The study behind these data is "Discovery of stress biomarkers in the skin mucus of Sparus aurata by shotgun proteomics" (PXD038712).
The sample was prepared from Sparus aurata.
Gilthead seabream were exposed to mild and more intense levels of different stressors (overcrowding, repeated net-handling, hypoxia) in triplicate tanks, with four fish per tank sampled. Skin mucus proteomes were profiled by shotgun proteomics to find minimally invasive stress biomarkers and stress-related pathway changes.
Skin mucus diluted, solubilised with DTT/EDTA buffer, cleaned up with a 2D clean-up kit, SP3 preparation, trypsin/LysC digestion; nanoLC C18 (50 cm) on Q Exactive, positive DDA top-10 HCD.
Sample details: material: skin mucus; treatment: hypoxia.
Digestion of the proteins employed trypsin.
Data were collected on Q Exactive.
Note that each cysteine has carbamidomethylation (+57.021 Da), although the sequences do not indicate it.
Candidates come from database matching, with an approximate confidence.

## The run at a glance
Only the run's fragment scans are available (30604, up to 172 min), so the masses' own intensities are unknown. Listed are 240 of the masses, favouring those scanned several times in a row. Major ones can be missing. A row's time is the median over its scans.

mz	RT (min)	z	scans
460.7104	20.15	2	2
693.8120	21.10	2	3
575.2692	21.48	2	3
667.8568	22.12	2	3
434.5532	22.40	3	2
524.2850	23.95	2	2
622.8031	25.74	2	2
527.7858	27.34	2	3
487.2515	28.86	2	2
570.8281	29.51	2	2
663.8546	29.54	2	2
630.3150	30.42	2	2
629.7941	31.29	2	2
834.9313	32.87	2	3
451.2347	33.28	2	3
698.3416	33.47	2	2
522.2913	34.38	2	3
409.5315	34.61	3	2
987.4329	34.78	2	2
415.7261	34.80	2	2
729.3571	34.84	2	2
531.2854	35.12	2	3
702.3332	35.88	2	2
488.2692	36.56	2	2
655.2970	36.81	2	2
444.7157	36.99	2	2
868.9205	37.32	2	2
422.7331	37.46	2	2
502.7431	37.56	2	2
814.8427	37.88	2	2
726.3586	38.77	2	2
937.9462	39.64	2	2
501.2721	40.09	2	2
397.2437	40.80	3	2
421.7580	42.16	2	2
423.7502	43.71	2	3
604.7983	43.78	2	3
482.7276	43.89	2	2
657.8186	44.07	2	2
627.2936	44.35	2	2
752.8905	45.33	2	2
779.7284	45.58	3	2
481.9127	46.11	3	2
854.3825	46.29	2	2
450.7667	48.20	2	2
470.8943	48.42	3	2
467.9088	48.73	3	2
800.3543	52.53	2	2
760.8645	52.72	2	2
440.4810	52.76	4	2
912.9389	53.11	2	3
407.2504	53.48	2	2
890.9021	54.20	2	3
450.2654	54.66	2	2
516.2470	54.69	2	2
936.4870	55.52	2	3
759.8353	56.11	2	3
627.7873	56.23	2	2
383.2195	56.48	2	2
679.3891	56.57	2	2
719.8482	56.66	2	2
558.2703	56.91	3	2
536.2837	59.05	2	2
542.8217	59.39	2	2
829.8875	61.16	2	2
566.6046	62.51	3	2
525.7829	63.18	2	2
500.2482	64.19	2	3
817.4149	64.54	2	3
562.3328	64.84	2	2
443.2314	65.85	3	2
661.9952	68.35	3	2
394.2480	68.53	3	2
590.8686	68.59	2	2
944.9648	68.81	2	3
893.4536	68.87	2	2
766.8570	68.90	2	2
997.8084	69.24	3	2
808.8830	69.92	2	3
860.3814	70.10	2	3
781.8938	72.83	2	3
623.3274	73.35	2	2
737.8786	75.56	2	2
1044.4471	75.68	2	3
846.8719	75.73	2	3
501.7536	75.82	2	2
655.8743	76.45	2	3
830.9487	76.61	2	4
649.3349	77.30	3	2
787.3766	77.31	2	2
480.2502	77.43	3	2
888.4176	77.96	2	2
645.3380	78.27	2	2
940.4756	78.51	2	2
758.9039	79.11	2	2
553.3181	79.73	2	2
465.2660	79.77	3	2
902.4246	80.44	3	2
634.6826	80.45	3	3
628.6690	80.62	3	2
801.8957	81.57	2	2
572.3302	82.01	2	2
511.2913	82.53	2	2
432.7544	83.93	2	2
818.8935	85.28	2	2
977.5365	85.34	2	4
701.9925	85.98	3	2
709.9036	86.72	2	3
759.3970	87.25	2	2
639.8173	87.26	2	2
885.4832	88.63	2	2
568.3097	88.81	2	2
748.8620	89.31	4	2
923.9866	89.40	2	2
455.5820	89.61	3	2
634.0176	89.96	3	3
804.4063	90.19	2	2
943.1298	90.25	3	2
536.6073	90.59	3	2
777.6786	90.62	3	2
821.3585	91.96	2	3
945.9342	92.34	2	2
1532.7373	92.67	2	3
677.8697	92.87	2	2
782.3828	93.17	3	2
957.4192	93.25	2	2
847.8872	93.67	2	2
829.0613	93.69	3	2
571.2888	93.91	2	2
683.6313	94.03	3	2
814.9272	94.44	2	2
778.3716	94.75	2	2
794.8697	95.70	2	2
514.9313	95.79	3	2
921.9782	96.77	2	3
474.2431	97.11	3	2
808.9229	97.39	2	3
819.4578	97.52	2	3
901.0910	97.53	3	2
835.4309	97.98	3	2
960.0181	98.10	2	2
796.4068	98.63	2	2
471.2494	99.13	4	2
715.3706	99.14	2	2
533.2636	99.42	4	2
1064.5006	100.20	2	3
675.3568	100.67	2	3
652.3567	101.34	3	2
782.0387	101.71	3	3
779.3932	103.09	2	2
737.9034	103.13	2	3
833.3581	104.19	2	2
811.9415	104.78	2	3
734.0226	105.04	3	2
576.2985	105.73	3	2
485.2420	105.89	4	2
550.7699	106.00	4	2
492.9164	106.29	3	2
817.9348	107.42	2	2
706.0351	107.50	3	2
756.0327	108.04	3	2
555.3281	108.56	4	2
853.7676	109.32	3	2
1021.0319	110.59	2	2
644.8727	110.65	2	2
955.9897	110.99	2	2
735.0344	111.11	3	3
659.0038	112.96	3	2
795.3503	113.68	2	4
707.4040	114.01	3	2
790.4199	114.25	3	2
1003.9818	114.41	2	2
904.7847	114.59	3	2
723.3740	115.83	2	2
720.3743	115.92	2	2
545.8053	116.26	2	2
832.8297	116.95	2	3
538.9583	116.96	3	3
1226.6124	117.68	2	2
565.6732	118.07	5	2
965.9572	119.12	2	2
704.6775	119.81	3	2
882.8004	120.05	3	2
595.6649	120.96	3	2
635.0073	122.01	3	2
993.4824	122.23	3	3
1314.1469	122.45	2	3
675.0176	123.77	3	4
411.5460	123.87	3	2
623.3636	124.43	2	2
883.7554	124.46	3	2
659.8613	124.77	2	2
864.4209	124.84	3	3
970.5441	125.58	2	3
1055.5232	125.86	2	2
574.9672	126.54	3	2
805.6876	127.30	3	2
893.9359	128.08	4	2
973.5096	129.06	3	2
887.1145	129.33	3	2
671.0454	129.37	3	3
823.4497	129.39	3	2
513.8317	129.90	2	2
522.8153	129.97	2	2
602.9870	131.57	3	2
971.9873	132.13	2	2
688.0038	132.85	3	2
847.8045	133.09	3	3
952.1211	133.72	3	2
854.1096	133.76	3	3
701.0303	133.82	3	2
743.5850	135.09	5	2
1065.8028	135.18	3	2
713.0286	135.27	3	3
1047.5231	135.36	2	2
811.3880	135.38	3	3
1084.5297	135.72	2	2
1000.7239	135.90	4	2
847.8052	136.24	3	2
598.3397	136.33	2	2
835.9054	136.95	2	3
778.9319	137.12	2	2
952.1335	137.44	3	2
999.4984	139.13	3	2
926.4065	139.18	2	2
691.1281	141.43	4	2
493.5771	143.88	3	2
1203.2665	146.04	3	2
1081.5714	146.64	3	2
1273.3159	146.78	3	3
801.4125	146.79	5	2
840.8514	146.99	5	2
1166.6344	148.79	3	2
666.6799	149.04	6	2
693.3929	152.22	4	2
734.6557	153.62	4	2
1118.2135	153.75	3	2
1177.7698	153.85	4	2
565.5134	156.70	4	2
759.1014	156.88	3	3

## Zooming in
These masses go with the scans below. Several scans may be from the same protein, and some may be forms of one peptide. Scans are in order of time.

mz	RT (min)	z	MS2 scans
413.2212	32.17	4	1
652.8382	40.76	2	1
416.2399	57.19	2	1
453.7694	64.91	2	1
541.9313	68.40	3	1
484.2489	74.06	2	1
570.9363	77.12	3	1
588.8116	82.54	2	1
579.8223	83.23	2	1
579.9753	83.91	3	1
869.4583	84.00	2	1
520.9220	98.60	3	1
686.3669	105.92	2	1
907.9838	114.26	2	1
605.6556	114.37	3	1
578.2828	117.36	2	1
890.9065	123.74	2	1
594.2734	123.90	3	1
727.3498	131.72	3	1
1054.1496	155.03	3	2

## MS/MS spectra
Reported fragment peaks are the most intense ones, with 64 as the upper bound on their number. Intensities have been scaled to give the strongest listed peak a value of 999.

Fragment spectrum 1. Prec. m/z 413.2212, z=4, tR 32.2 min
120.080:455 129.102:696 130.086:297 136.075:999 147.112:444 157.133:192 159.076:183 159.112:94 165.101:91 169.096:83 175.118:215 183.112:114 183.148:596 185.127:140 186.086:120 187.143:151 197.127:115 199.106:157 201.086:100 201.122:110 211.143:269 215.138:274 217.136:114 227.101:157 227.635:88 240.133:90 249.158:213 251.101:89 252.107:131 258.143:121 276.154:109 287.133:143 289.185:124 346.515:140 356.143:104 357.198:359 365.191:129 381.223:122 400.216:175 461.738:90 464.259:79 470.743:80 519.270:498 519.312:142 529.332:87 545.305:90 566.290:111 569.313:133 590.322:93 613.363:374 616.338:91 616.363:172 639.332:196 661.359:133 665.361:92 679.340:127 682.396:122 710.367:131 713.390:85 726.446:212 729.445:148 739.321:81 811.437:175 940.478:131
Best hit: LTGQVNPEELHREK
Posterior probability: 0.99
Peaks accounted for: {"y1": 147.112, "y2": 276.154, "y4": 569.313, "y5": 682.396, "y6": 811.437, "y7": 940.478, "y7^2+": 470.743, "y8^2+": 519.270, "y8^3+": 346.515, "b2": 215.138, "b4": 400.216, "y1-H2O": 129.102, "y1-NH3": 130.086, "y2-H2O": 258.143, "y7-H2O^2+": 461.738, "b2-H2O": 197.127, "b12-NH3^2+": 679.340, "a2": 187.143, "int. TGQ": 287.133, "int. PEE": 356.143}

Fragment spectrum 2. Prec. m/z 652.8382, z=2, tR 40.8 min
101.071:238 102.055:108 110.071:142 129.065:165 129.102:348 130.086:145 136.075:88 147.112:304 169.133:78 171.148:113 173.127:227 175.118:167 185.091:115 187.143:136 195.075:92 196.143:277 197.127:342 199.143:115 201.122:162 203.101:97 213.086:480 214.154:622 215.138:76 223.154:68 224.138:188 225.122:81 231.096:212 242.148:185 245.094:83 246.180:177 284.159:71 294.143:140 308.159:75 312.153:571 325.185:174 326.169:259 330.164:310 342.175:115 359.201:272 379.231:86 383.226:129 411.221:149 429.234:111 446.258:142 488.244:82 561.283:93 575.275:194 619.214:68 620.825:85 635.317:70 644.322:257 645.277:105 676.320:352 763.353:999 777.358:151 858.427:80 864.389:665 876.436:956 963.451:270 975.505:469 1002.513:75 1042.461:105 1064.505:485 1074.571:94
Best hit: ETVVLSTSEPSR
Posterior probability: 0.99
Peaks accounted for: {"y1": 175.118, "y3": 359.201, "y4": 488.244, "y5": 575.275, "y6": 676.320, "y7": 763.353, "y8": 876.436, "y9": 975.505, "y10": 1074.571, "b2": 231.096, "b3": 330.164, "b4": 429.234, "y3-NH3": 342.175, "y8-H2O": 858.427, "b2-H2O": 213.086, "b3-H2O": 312.153, "b4-H2O": 411.221, "a1": 102.055, "a2": 203.101, "prec-NH3^2+": 644.322, "int. VV-CO": 171.148, "int. TV-CO": 173.127, "int. PS": 185.091, "int. VV": 199.143, "int. TV": 201.122}

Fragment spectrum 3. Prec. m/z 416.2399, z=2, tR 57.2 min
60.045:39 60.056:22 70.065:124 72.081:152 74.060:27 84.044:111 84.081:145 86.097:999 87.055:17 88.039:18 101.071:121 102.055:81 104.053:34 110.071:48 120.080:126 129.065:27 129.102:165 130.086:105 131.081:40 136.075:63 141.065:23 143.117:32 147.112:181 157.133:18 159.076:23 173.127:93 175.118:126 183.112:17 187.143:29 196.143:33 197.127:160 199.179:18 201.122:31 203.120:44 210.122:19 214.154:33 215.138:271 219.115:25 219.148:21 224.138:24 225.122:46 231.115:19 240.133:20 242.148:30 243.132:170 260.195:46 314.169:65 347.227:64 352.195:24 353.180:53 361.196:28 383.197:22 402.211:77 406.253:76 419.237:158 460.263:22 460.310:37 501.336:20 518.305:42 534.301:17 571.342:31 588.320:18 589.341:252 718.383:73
Best hit: LEAVPFR
Posterior probability: 0.99
Peaks accounted for: {"y1": 175.118, "y3": 419.237, "y4": 518.305, "y5": 589.341, "y6": 718.383, "b2": 243.132, "b3": 314.169, "y3-NH3": 402.211, "b2-H2O": 225.122, "a2": 215.138, "int. VP": 197.127, "P immonium": 70.065, "V immonium": 72.081, "E-H2O immonium": 84.044, "L/I immonium": 86.097, "E immonium": 102.055, "F immonium": 120.080}

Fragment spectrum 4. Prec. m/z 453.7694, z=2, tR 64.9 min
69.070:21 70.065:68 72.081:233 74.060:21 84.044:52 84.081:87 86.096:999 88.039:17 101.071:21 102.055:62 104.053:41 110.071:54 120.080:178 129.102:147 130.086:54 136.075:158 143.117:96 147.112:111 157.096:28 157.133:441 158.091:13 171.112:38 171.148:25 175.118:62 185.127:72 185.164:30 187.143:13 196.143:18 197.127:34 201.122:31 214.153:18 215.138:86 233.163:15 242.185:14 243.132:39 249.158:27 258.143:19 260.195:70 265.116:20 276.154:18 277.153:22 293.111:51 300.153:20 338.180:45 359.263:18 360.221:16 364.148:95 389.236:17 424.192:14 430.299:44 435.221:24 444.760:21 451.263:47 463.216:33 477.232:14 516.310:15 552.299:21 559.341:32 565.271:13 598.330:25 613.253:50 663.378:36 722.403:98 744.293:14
Best hit: AIYEAVLK
Posterior probability: 0.99
Peaks accounted for: {"y1": 147.112, "y2": 260.195, "y3": 359.263, "y4": 430.299, "y5": 559.341, "y6": 722.403, "b2": 185.127, "b4": 477.232, "y1-H2O": 129.102, "y1-NH3": 130.086, "y2-H2O": 242.185, "a2": 157.133, "prec-H2O^2+": 444.760, "int. AV-CO": 143.117, "int. AV": 171.112, "int. IY-CO": 249.158, "int. YE-CO": 265.116, "int. IY": 277.153, "int. YE": 293.111, "int. EAV": 300.153, "int. YEA": 364.148, "int. YEAV": 463.216, "V immonium": 72.081, "E-H2O immonium": 84.044, "K-NH3 immonium": 84.081, "L/I immonium": 86.096, "E immonium": 102.055, "Y immonium": 136.075}

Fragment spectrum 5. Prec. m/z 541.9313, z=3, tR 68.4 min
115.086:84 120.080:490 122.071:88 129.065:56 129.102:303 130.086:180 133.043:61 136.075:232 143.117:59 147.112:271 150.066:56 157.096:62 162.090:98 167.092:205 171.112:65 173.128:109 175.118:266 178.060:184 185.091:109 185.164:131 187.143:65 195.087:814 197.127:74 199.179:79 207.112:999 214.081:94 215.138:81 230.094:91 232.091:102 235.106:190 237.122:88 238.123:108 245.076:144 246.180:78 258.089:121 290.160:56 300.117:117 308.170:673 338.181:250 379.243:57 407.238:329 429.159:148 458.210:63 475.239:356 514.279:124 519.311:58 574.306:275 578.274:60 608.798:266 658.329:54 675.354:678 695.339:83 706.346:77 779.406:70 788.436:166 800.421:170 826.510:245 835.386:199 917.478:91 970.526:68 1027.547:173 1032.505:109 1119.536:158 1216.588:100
Best hit: SFSSGMGGLGSHSSVVK
Posterior probability: 0.99
Peaks accounted for: {"y1": 147.112, "y2": 246.180, "y3^2+": 173.128, "y5": 519.311, "y8": 800.421, "y10": 970.526, "y11": 1027.547, "y11^2+": 514.279, "y15^2+": 695.339, "b2": 235.106, "y1-H2O": 129.102, "y1-NH3": 130.086, "a2": 207.112, "int. SSG-H2O": 214.081, "int. SSG": 232.091, "F immonium": 120.080}
Looks chimeric with: GHLVPSDEITVHYR, 3+, precursor 541.61. Ions: y1 175.118, b2 195.087, b3 308.170, y2 338.181, b4 407.238, y3 475.239, y4 574.306, y5 675.354, b7 706.346, y6 788.436, b8 835.386, y7 917.478, y8 1032.505, y9 1119.536, y10 1216.588

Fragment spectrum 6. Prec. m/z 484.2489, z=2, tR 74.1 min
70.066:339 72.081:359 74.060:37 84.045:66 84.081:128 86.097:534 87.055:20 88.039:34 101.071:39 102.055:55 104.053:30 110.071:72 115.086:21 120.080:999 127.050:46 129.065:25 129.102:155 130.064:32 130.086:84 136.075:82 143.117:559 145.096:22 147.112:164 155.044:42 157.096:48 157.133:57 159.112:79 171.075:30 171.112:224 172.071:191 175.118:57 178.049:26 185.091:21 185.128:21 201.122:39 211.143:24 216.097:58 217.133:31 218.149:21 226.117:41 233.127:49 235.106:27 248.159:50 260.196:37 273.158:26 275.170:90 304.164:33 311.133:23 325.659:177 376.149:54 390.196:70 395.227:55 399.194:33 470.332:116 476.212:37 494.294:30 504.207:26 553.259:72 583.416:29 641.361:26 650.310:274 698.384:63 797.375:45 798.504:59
Best hit: GLFPYDGAK
Posterior probability: 0.99
Peaks accounted for: {"y1": 147.112, "y2": 218.149, "y3": 275.170, "y4": 390.196, "y5": 553.259, "y6": 650.310, "y6^2+": 325.659, "y7": 797.375, "y7^2+": 399.194, "b2": 171.112, "y1-H2O": 129.102, "y1-NH3": 130.086, "y2-NH3": 201.122, "a2": 143.117, "int. GA-CO": 101.071, "int. GA": 129.065, "int. PYD": 376.149, "int. PYDGA": 504.207, "P immonium": 70.066, "K-NH3 immonium": 84.081, "L/I immonium": 86.097, "D immonium": 88.039, "F immonium": 120.080, "Y immonium": 136.075}

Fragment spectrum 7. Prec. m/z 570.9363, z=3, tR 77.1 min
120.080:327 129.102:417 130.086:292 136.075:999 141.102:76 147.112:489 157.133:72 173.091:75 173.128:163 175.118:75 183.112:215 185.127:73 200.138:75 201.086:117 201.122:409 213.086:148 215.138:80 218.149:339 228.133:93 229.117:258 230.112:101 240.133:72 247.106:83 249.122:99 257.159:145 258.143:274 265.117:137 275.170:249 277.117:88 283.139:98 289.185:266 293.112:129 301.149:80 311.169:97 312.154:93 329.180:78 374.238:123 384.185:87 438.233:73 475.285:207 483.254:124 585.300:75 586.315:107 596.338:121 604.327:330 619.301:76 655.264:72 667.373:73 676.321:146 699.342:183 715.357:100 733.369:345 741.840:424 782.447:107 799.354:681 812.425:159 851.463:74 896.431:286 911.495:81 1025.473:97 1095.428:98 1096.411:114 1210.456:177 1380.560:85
Best hit: IDMNMRDEGFNVAAK
Posterior probability: 0.99
Peaks accounted for: {"y1": 147.112, "y2": 218.149, "y3": 289.185, "y11^2+": 619.301, "y12^2+": 676.321, "y13^2+": 741.840, "y14^2+": 799.354, "b2": 229.117, "y1-H2O": 129.102, "y1-NH3": 130.086, "y2-H2O": 200.138, "a2": 201.122, "F immonium": 120.080}
Looks chimeric with: VTQATLAEYEETVQK, 3+, precursor 570.63. Ions: y2 275.170, b3 329.180, y3 374.238, y4 475.285, y5 604.327, y6 733.369, y7 896.431, y8 1025.473

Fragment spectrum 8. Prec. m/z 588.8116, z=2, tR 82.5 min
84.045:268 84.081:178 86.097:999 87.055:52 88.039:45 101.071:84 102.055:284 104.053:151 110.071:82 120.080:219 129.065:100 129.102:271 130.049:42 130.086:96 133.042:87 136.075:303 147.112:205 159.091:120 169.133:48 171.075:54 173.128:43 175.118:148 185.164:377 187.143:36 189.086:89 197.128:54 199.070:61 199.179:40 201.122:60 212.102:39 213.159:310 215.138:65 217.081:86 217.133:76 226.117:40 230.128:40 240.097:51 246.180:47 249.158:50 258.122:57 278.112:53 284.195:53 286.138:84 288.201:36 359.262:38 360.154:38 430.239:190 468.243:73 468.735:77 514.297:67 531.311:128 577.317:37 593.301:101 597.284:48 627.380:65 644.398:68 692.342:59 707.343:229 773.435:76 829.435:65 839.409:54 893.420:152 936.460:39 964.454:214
Best hit: VLAWNYPTGR
Posterior probability: 0.99
Peaks accounted for: {"y1": 175.118, "y4": 430.239, "y5": 593.301, "y6": 707.343, "y7": 893.420, "y8": 964.454, "b2": 213.159, "b3": 284.195, "a2": 185.164, "int. AW-CO": 230.128, "int. AW": 258.122, "int. NY": 278.112, "L/I immonium": 86.097, "N immonium": 87.055, "Y immonium": 136.075, "W immonium": 159.091}

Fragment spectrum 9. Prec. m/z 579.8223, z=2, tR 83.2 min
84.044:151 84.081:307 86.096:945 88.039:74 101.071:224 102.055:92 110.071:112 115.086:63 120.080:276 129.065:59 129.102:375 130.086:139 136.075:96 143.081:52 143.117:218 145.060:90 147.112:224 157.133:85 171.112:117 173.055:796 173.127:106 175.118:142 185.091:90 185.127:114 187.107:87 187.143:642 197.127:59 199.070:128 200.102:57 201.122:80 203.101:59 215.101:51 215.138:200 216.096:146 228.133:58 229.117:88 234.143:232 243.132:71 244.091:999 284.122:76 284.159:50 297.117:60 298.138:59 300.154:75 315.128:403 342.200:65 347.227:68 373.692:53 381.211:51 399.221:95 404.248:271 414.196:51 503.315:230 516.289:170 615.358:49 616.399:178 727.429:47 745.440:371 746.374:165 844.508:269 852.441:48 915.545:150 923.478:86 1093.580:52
Best hit: DGAAVEIVGLSK
Posterior probability: 0.99
Peaks accounted for: {"y1": 147.112, "y2": 234.143, "y3": 347.227, "y4": 404.248, "y5": 503.315, "y6": 616.399, "y7": 745.440, "y8": 844.508, "y9": 915.545, "b2": 173.055, "b3": 244.091, "b4": 315.128, "b5": 414.196, "y1-H2O": 129.102, "y1-NH3": 130.086, "y7-H2O": 727.429, "b4-H2O": 297.117, "a1": 88.039, "a2": 145.060, "a3": 216.096, "int. GA-CO": 101.071, "int. AA-CO": 115.086, "int. GA": 129.065, "int. AA": 143.081, "int. AV-CO": 143.117, "int. AV": 171.112, "int. LS-CO": 173.127, "int. GAA": 200.102, "int. LS": 201.122, "int. EI-CO": 215.138, "int. VE": 229.117, "int. EI": 243.132, "int. AVE": 300.154, "int. VEI": 342.200, "int. EIVG": 399.221, "E-H2O immonium": 84.044, "K-NH3 immonium": 84.081, "L/I immonium": 86.096, "E immonium": 102.055}

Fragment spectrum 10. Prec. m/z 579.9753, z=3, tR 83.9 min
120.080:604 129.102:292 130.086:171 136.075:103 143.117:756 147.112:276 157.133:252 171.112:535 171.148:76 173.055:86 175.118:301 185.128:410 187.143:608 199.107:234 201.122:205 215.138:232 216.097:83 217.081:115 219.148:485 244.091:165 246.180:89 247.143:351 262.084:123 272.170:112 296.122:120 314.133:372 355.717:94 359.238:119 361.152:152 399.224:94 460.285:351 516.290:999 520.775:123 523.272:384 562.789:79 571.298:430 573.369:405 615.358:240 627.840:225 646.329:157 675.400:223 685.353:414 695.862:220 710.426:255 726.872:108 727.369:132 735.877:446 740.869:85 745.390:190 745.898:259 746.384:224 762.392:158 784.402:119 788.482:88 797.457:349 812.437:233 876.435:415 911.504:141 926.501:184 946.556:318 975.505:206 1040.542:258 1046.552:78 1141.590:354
Best hit: GLPTDITNESHLTAIR
Posterior probability: 0.99
Peaks accounted for: {"y1": 175.118, "y3": 359.238, "y4": 460.285, "y5": 573.369, "y6": 710.426, "y6^2+": 355.717, "y7": 797.457, "y8": 926.501, "y9": 1040.542, "y9^2+": 520.775, "y10": 1141.590, "y10^2+": 571.298, "y11^2+": 627.840, "y12^2+": 685.353, "y13^2+": 735.877, "y14^2+": 784.402, "y14^3+": 523.272, "b2": 171.112, "y10-NH3^2+": 562.789, "y13-H2O^2+": 726.872, "y13-NH3^2+": 727.369, "a2": 143.117, "int. PTD-H2O": 296.122, "int. PTD": 314.133}

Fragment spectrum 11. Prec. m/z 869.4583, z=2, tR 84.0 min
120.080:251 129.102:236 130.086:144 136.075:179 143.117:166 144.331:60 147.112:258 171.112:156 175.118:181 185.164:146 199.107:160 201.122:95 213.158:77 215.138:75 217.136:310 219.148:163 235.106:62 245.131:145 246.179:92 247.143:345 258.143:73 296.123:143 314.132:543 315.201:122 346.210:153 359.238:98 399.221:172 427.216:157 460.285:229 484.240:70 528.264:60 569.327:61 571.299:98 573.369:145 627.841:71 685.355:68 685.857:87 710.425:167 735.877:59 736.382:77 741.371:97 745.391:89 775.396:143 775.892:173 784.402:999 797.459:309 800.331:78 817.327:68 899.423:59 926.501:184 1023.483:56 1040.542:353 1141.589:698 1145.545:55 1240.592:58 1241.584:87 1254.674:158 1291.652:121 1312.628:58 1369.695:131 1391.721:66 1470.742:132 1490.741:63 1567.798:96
The same neutral mass as scan 10, in a different charge state and at about the same time. Recurring here: scan 10's y8, y9, y10, y10^2+, y11^2+, y12^2+, y13^2+ and y14^2+.
Best hit: GLPTDITNESHLTAIR
Posterior probability: 0.99
Peaks accounted for: {"y1": 175.118, "y3": 359.238, "y4": 460.285, "y5": 573.369, "y6": 710.425, "y7": 797.459, "y8": 926.501, "y9": 1040.542, "y10": 1141.589, "y10^2+": 571.299, "y11": 1254.674, "y11^2+": 627.841, "y12": 1369.695, "y12^2+": 685.355, "y13": 1470.742, "y13^2+": 735.877, "y14": 1567.798, "y14^2+": 784.402, "b2": 171.112, "b5": 484.240, "y14-H2O^2+": 775.396, "y14-NH3^2+": 775.892, "a2": 143.117, "int. PT": 199.107, "int. IT": 215.138, "int. PTD-H2O": 296.123, "int. PTD": 314.132, "int. LPTD": 427.216, "int. PTDIT": 528.264, "y12^2+ M+1": 685.857, "y13^2+ M+1": 736.382}

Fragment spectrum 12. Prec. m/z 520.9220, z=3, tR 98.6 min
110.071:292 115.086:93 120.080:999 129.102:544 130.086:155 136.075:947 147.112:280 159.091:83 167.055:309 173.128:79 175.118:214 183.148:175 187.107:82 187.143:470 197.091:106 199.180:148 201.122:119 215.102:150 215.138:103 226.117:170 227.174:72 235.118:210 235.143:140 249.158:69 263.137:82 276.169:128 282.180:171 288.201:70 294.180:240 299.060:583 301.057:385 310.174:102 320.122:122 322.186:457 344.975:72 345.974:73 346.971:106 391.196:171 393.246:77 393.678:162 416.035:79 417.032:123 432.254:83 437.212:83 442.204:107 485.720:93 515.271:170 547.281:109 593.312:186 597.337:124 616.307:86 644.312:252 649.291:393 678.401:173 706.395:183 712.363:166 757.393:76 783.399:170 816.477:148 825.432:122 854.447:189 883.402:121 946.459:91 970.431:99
Best hit: unknown
Part of the spectrum fits: GGPRPQLPIEGPWR, 3+, precursor 520.62. Ions: y1 175.118, y4 515.271, b6 593.312, y5 644.312, b7 706.395, y7 854.447

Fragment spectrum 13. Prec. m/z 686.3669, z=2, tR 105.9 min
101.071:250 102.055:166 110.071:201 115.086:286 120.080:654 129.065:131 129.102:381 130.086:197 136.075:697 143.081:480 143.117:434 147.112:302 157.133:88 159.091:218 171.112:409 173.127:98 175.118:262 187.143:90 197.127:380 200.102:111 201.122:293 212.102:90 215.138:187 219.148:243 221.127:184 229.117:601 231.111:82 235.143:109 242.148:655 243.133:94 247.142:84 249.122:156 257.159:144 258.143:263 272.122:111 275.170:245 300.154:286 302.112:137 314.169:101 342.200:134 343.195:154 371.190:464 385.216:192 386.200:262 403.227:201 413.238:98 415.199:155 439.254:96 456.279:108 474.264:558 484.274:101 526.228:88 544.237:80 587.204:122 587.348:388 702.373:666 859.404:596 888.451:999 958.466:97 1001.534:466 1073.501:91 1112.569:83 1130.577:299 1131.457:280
Best hit: AAVELWDIAQQK
Posterior probability: 0.99
Peaks accounted for: {"y1": 147.112, "y2": 275.170, "y3": 403.227, "y4": 474.264, "y5": 587.348, "y6": 702.373, "y7": 888.451, "y8": 1001.534, "y9": 1130.577, "b2": 143.081, "b3": 242.148, "b4": 371.190, "b5": 484.274, "y1-H2O": 129.102, "y1-NH3": 130.086, "y2-H2O": 257.159, "y2-NH3": 258.143, "y3-H2O": 385.216, "y3-NH3": 386.200, "y9-H2O": 1112.569, "a2": 115.086, "a4": 343.195, "a5": 456.279, "int. AV-CO": 143.117, "int. AV": 171.112, "int. AQ": 200.102, "int. VE-CO": 201.122, "int. EL-CO": 215.138, "int. VE": 229.117, "int. EL": 243.133, "int. AVE": 300.154, "int. WD": 302.112, "int. VEL": 342.200, "int. AVEL": 413.238, "int. ELWD": 544.237, "Q immonium": 101.071, "E immonium": 102.055, "W immonium": 159.091}

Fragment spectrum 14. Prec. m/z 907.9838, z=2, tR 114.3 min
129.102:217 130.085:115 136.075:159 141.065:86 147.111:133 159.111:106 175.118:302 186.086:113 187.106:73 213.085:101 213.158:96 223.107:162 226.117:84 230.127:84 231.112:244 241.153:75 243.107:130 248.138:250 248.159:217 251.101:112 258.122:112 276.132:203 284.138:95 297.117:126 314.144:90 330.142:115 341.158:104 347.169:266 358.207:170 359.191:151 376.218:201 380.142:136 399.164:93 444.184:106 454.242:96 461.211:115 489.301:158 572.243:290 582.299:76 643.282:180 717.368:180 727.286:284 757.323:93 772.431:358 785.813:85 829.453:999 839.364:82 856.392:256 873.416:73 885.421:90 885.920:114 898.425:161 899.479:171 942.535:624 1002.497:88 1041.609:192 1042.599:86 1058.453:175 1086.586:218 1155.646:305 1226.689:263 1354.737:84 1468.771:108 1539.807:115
Best hit: QFANQANVIGPWIQTK
Posterior probability: 0.99
Peaks accounted for: {"y1": 147.111, "y2": 248.159, "y3": 376.218, "y4": 489.301, "y6": 772.431, "y7": 829.453, "y8": 942.535, "y9": 1041.609, "y10": 1155.646, "y11": 1226.689, "y12": 1354.737, "y13": 1468.771, "y14": 1539.807, "b2": 276.132, "b3": 347.169, "b4": 461.211, "b8": 873.416, "y1-H2O": 129.102, "y1-NH3": 130.085, "y3-H2O": 358.207, "y3-NH3": 359.191, "b2-H2O": 258.122, "b3-NH3": 330.142, "b4-NH3": 444.184, "b5-NH3": 572.243, "b6-NH3": 643.282, "b7-NH3": 757.323, "b8-NH3": 856.392, "a2": 248.138, "int. AN": 186.086, "int. VI": 213.158, "int. NQ": 243.107, "int. PW": 284.138, "int. ANQ": 314.144, "int. GPW": 341.158, "int. IGPW": 454.242}

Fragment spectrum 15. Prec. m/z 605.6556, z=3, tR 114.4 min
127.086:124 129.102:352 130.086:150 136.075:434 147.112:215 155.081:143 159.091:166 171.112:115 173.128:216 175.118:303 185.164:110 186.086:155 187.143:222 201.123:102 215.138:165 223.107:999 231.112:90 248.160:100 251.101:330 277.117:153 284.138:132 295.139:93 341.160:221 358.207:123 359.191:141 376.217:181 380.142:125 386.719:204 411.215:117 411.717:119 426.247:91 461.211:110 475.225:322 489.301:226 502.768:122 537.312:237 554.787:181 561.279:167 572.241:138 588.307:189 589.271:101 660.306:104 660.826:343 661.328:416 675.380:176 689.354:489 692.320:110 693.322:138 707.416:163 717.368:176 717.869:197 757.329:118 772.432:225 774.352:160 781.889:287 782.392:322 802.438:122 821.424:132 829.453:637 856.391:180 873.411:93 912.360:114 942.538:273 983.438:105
The same neutral mass as scan 14, in a different charge state and at about the same time. Recurring here: scan 14's b8, y1, y2, y3, y4, y6, y7 and y8.
Best hit: QFANQANVIGPWIQTK
Posterior probability: 0.99
Peaks accounted for: {"y1": 147.112, "y2": 248.160, "y3": 376.217, "y4": 489.301, "y5": 675.380, "y6": 772.432, "y6^2+": 386.719, "y7": 829.453, "y8": 942.538, "b4": 461.211, "b5": 589.271, "b6": 660.306, "b7": 774.352, "b8": 873.411, "y1-H2O": 129.102, "y1-NH3": 130.086, "y3-H2O": 358.207, "y3-NH3": 359.191, "b5-NH3": 572.241, "b7-NH3": 757.329, "b8-NH3": 856.391, "a5": 561.279, "int. GPW": 341.160, "W immonium": 159.091}

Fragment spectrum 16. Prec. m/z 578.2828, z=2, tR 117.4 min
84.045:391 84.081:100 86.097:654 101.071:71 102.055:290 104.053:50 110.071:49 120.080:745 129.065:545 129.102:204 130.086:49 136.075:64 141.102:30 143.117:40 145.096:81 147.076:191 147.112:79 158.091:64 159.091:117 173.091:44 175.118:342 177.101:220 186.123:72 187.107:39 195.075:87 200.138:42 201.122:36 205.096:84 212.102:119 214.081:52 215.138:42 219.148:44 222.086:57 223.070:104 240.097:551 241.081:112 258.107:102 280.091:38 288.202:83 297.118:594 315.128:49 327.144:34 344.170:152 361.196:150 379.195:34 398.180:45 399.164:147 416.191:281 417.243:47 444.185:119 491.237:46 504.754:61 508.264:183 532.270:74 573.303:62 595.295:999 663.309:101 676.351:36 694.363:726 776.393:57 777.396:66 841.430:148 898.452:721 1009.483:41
Best hit: EQGFVSFWR
Posterior probability: 0.99
Peaks accounted for: {"y1": 175.118, "y2": 361.196, "y3": 508.264, "y4": 595.295, "y5": 694.363, "y6": 841.430, "y7": 898.452, "b2": 258.107, "b3": 315.128, "y1-NH3": 158.091, "y2-NH3": 344.170, "y3-NH3": 491.237, "y5-H2O": 676.351, "y8-NH3": 1009.483, "y8-H2O^2+": 504.754, "b2-H2O": 240.097, "b2-NH3": 241.081, "b3-H2O": 297.118, "b4-H2O": 444.185, "a1": 102.055, "int. GF-CO": 177.101, "int. VS": 187.107, "int. GF": 205.096, "E-H2O immonium": 84.045, "Q immonium": 101.071, "F immonium": 120.080, "W immonium": 159.091}

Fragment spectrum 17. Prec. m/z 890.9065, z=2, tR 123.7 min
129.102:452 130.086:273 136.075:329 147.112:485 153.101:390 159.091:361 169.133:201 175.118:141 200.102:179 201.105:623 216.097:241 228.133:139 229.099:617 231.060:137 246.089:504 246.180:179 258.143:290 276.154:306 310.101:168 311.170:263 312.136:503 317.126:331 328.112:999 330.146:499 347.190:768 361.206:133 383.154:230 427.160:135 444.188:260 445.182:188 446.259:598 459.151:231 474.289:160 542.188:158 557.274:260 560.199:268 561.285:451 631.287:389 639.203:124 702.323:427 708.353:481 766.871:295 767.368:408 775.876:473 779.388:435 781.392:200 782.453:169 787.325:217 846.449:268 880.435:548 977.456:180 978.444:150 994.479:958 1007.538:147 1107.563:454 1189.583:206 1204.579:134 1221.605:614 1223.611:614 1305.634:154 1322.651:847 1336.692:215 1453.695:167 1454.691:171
Best hit: DDPMTNLNTAFDVAEK
Posterior probability: 0.99
Peaks accounted for: {"y1": 147.112, "y2": 276.154, "y3": 347.190, "y4": 446.259, "y5": 561.285, "y6": 708.353, "y7": 779.388, "y8": 880.435, "y9": 994.479, "y10": 1107.563, "y11": 1221.605, "y12": 1322.651, "y13": 1453.695, "y14^2+": 775.876, "b2": 231.060, "b3": 328.112, "b4": 459.151, "b5": 560.199, "b7": 787.325, "y1-H2O": 129.102, "y1-NH3": 130.086, "y2-H2O": 258.143, "y9-NH3": 977.456, "y11-NH3": 1204.579, "y12-NH3": 1305.634, "y14-H2O^2+": 766.871, "y14-NH3^2+": 767.368, "b3-H2O": 310.101, "b5-H2O": 542.188, "int. PM-CO": 201.105, "int. TN": 216.097, "int. NL": 228.133, "int. PM": 229.099, "int. PMT-H2O": 312.136, "int. PMT": 330.146, "int. PMTN": 444.188, "int. PMTNL": 557.274, "y13 M+1": 1454.691}

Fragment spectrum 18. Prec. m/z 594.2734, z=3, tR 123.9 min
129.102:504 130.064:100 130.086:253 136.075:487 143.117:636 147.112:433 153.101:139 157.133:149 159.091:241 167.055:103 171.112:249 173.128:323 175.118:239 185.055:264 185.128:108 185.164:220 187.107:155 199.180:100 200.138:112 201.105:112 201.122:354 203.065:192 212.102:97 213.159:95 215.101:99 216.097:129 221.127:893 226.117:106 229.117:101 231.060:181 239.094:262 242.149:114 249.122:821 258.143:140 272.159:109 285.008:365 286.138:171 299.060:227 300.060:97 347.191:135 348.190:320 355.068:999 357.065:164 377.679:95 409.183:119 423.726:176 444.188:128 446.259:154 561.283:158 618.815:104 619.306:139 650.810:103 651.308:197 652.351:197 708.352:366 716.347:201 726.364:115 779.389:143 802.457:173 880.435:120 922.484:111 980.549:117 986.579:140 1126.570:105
The same neutral mass as scan 17, at another charge and at about the same time. Shared peaks include scan 17's b2, y1, y3, y4, y5, y6, y7 and y8.
Best hit: DDPMTNLNTAFDVAEK
Posterior probability: 0.99
Peaks accounted for: {"y1": 147.112, "y3": 347.191, "y4": 446.259, "y5": 561.283, "y6": 708.352, "y7": 779.389, "y8": 880.435, "b2": 231.060, "y1-H2O": 129.102, "y1-NH3": 130.086, "y2-H2O": 258.143, "a2": 203.065}

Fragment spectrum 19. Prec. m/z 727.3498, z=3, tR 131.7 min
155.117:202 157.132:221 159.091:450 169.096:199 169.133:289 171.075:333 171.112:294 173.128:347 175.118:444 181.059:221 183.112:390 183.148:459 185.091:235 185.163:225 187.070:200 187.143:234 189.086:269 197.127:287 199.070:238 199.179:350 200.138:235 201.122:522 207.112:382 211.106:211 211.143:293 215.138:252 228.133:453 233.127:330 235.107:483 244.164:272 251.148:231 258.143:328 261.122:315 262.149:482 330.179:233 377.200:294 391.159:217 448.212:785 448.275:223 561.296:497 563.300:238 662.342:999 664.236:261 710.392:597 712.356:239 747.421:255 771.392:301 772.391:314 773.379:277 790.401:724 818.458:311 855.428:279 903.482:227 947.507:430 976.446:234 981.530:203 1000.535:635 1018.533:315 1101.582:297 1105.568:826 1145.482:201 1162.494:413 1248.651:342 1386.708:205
Best hit: ESGYNMIHFTPLQTLGESR
Posterior probability: 0.99
Peaks accounted for: {"y1": 175.118, "y2": 262.149, "y4": 448.212, "y5": 561.296, "y6": 662.342, "y7": 790.401, "y8": 903.482, "y9": 1000.535, "y10": 1101.582, "y11": 1248.651, "y7-H2O": 772.391, "y7-NH3": 773.379, "b2-H2O": 199.070, "b6-H2O": 664.236, "b10-H2O": 1162.494, "a2": 189.086}

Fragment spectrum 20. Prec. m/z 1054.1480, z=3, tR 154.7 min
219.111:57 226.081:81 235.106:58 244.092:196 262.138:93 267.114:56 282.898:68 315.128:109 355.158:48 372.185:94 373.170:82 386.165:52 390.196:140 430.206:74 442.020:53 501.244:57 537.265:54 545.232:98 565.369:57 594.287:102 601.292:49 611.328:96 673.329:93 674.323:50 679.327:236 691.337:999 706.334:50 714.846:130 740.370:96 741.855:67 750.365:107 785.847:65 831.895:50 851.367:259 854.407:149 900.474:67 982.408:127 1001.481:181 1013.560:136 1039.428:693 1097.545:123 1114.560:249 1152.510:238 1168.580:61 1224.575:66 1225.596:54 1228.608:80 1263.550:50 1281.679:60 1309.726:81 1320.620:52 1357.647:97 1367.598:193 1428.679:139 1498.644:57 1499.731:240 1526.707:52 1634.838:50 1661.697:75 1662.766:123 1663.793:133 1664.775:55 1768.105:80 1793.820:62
Best hit: unknown

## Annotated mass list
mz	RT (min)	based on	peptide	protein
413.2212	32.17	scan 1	LTGQVNPEELHREK	blvra
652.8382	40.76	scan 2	ETVVLSTSEPSR	PRKCSH
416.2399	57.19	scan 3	LEAVPFR	AGL
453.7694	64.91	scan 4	AIYEAVLK	PEPD
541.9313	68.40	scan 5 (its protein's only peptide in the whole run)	SFSSGMGGLGSHSSVVK	dnajb1b (rests on one peptide)
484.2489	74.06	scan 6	GLFPYDGAK	AGL
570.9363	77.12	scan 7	IDMNMRDEGFNVAAK	AGL
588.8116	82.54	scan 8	VLAWNYPTGR	AGL
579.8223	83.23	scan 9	DGAAVEIVGLSK	AGL
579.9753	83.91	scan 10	GLPTDITNESHLTAIR	AGL
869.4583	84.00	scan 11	GLPTDITNESHLTAIR	AGL
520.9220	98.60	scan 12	unassigned	-
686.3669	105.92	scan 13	AAVELWDIAQQK	blvra
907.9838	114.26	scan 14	QFANQANVIGPWIQTK	ACTN1
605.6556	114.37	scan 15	QFANQANVIGPWIQTK	ACTN1
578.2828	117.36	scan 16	EQGFVSFWR	si:dkey-251i10.1
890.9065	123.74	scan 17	DDPMTNLNTAFDVAEK	ACTN1
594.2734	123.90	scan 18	DDPMTNLNTAFDVAEK	ACTN1
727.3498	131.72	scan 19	ESGYNMIHFTPLQTLGESR	AGL
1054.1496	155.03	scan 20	unassigned	-

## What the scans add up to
- Scans 1 and 13: 2 peptides of Biliverdin reductase A (blvra, A0A671UCA6). These scans cover residues 101-112 and 257-270 of its 289 residues.
- Scans 3, 6, 7, 8, 9, 10, 11 and 19: 7 peptides of Glycogen debranching enzyme (AGL, A0A671UB96). These scans cover residues 63-72, 152-170, 270-285, 1064-1070, 1230-1244, 1284-1295 and 1308-1316 of its 1536 residues.
- Scans 14, 15, 17 and 18: 2 peptides of Actinin, alpha 1 (ACTN1, A0A671YEA6). These scans cover residues 199-214 and 634-649 of its 914 residues.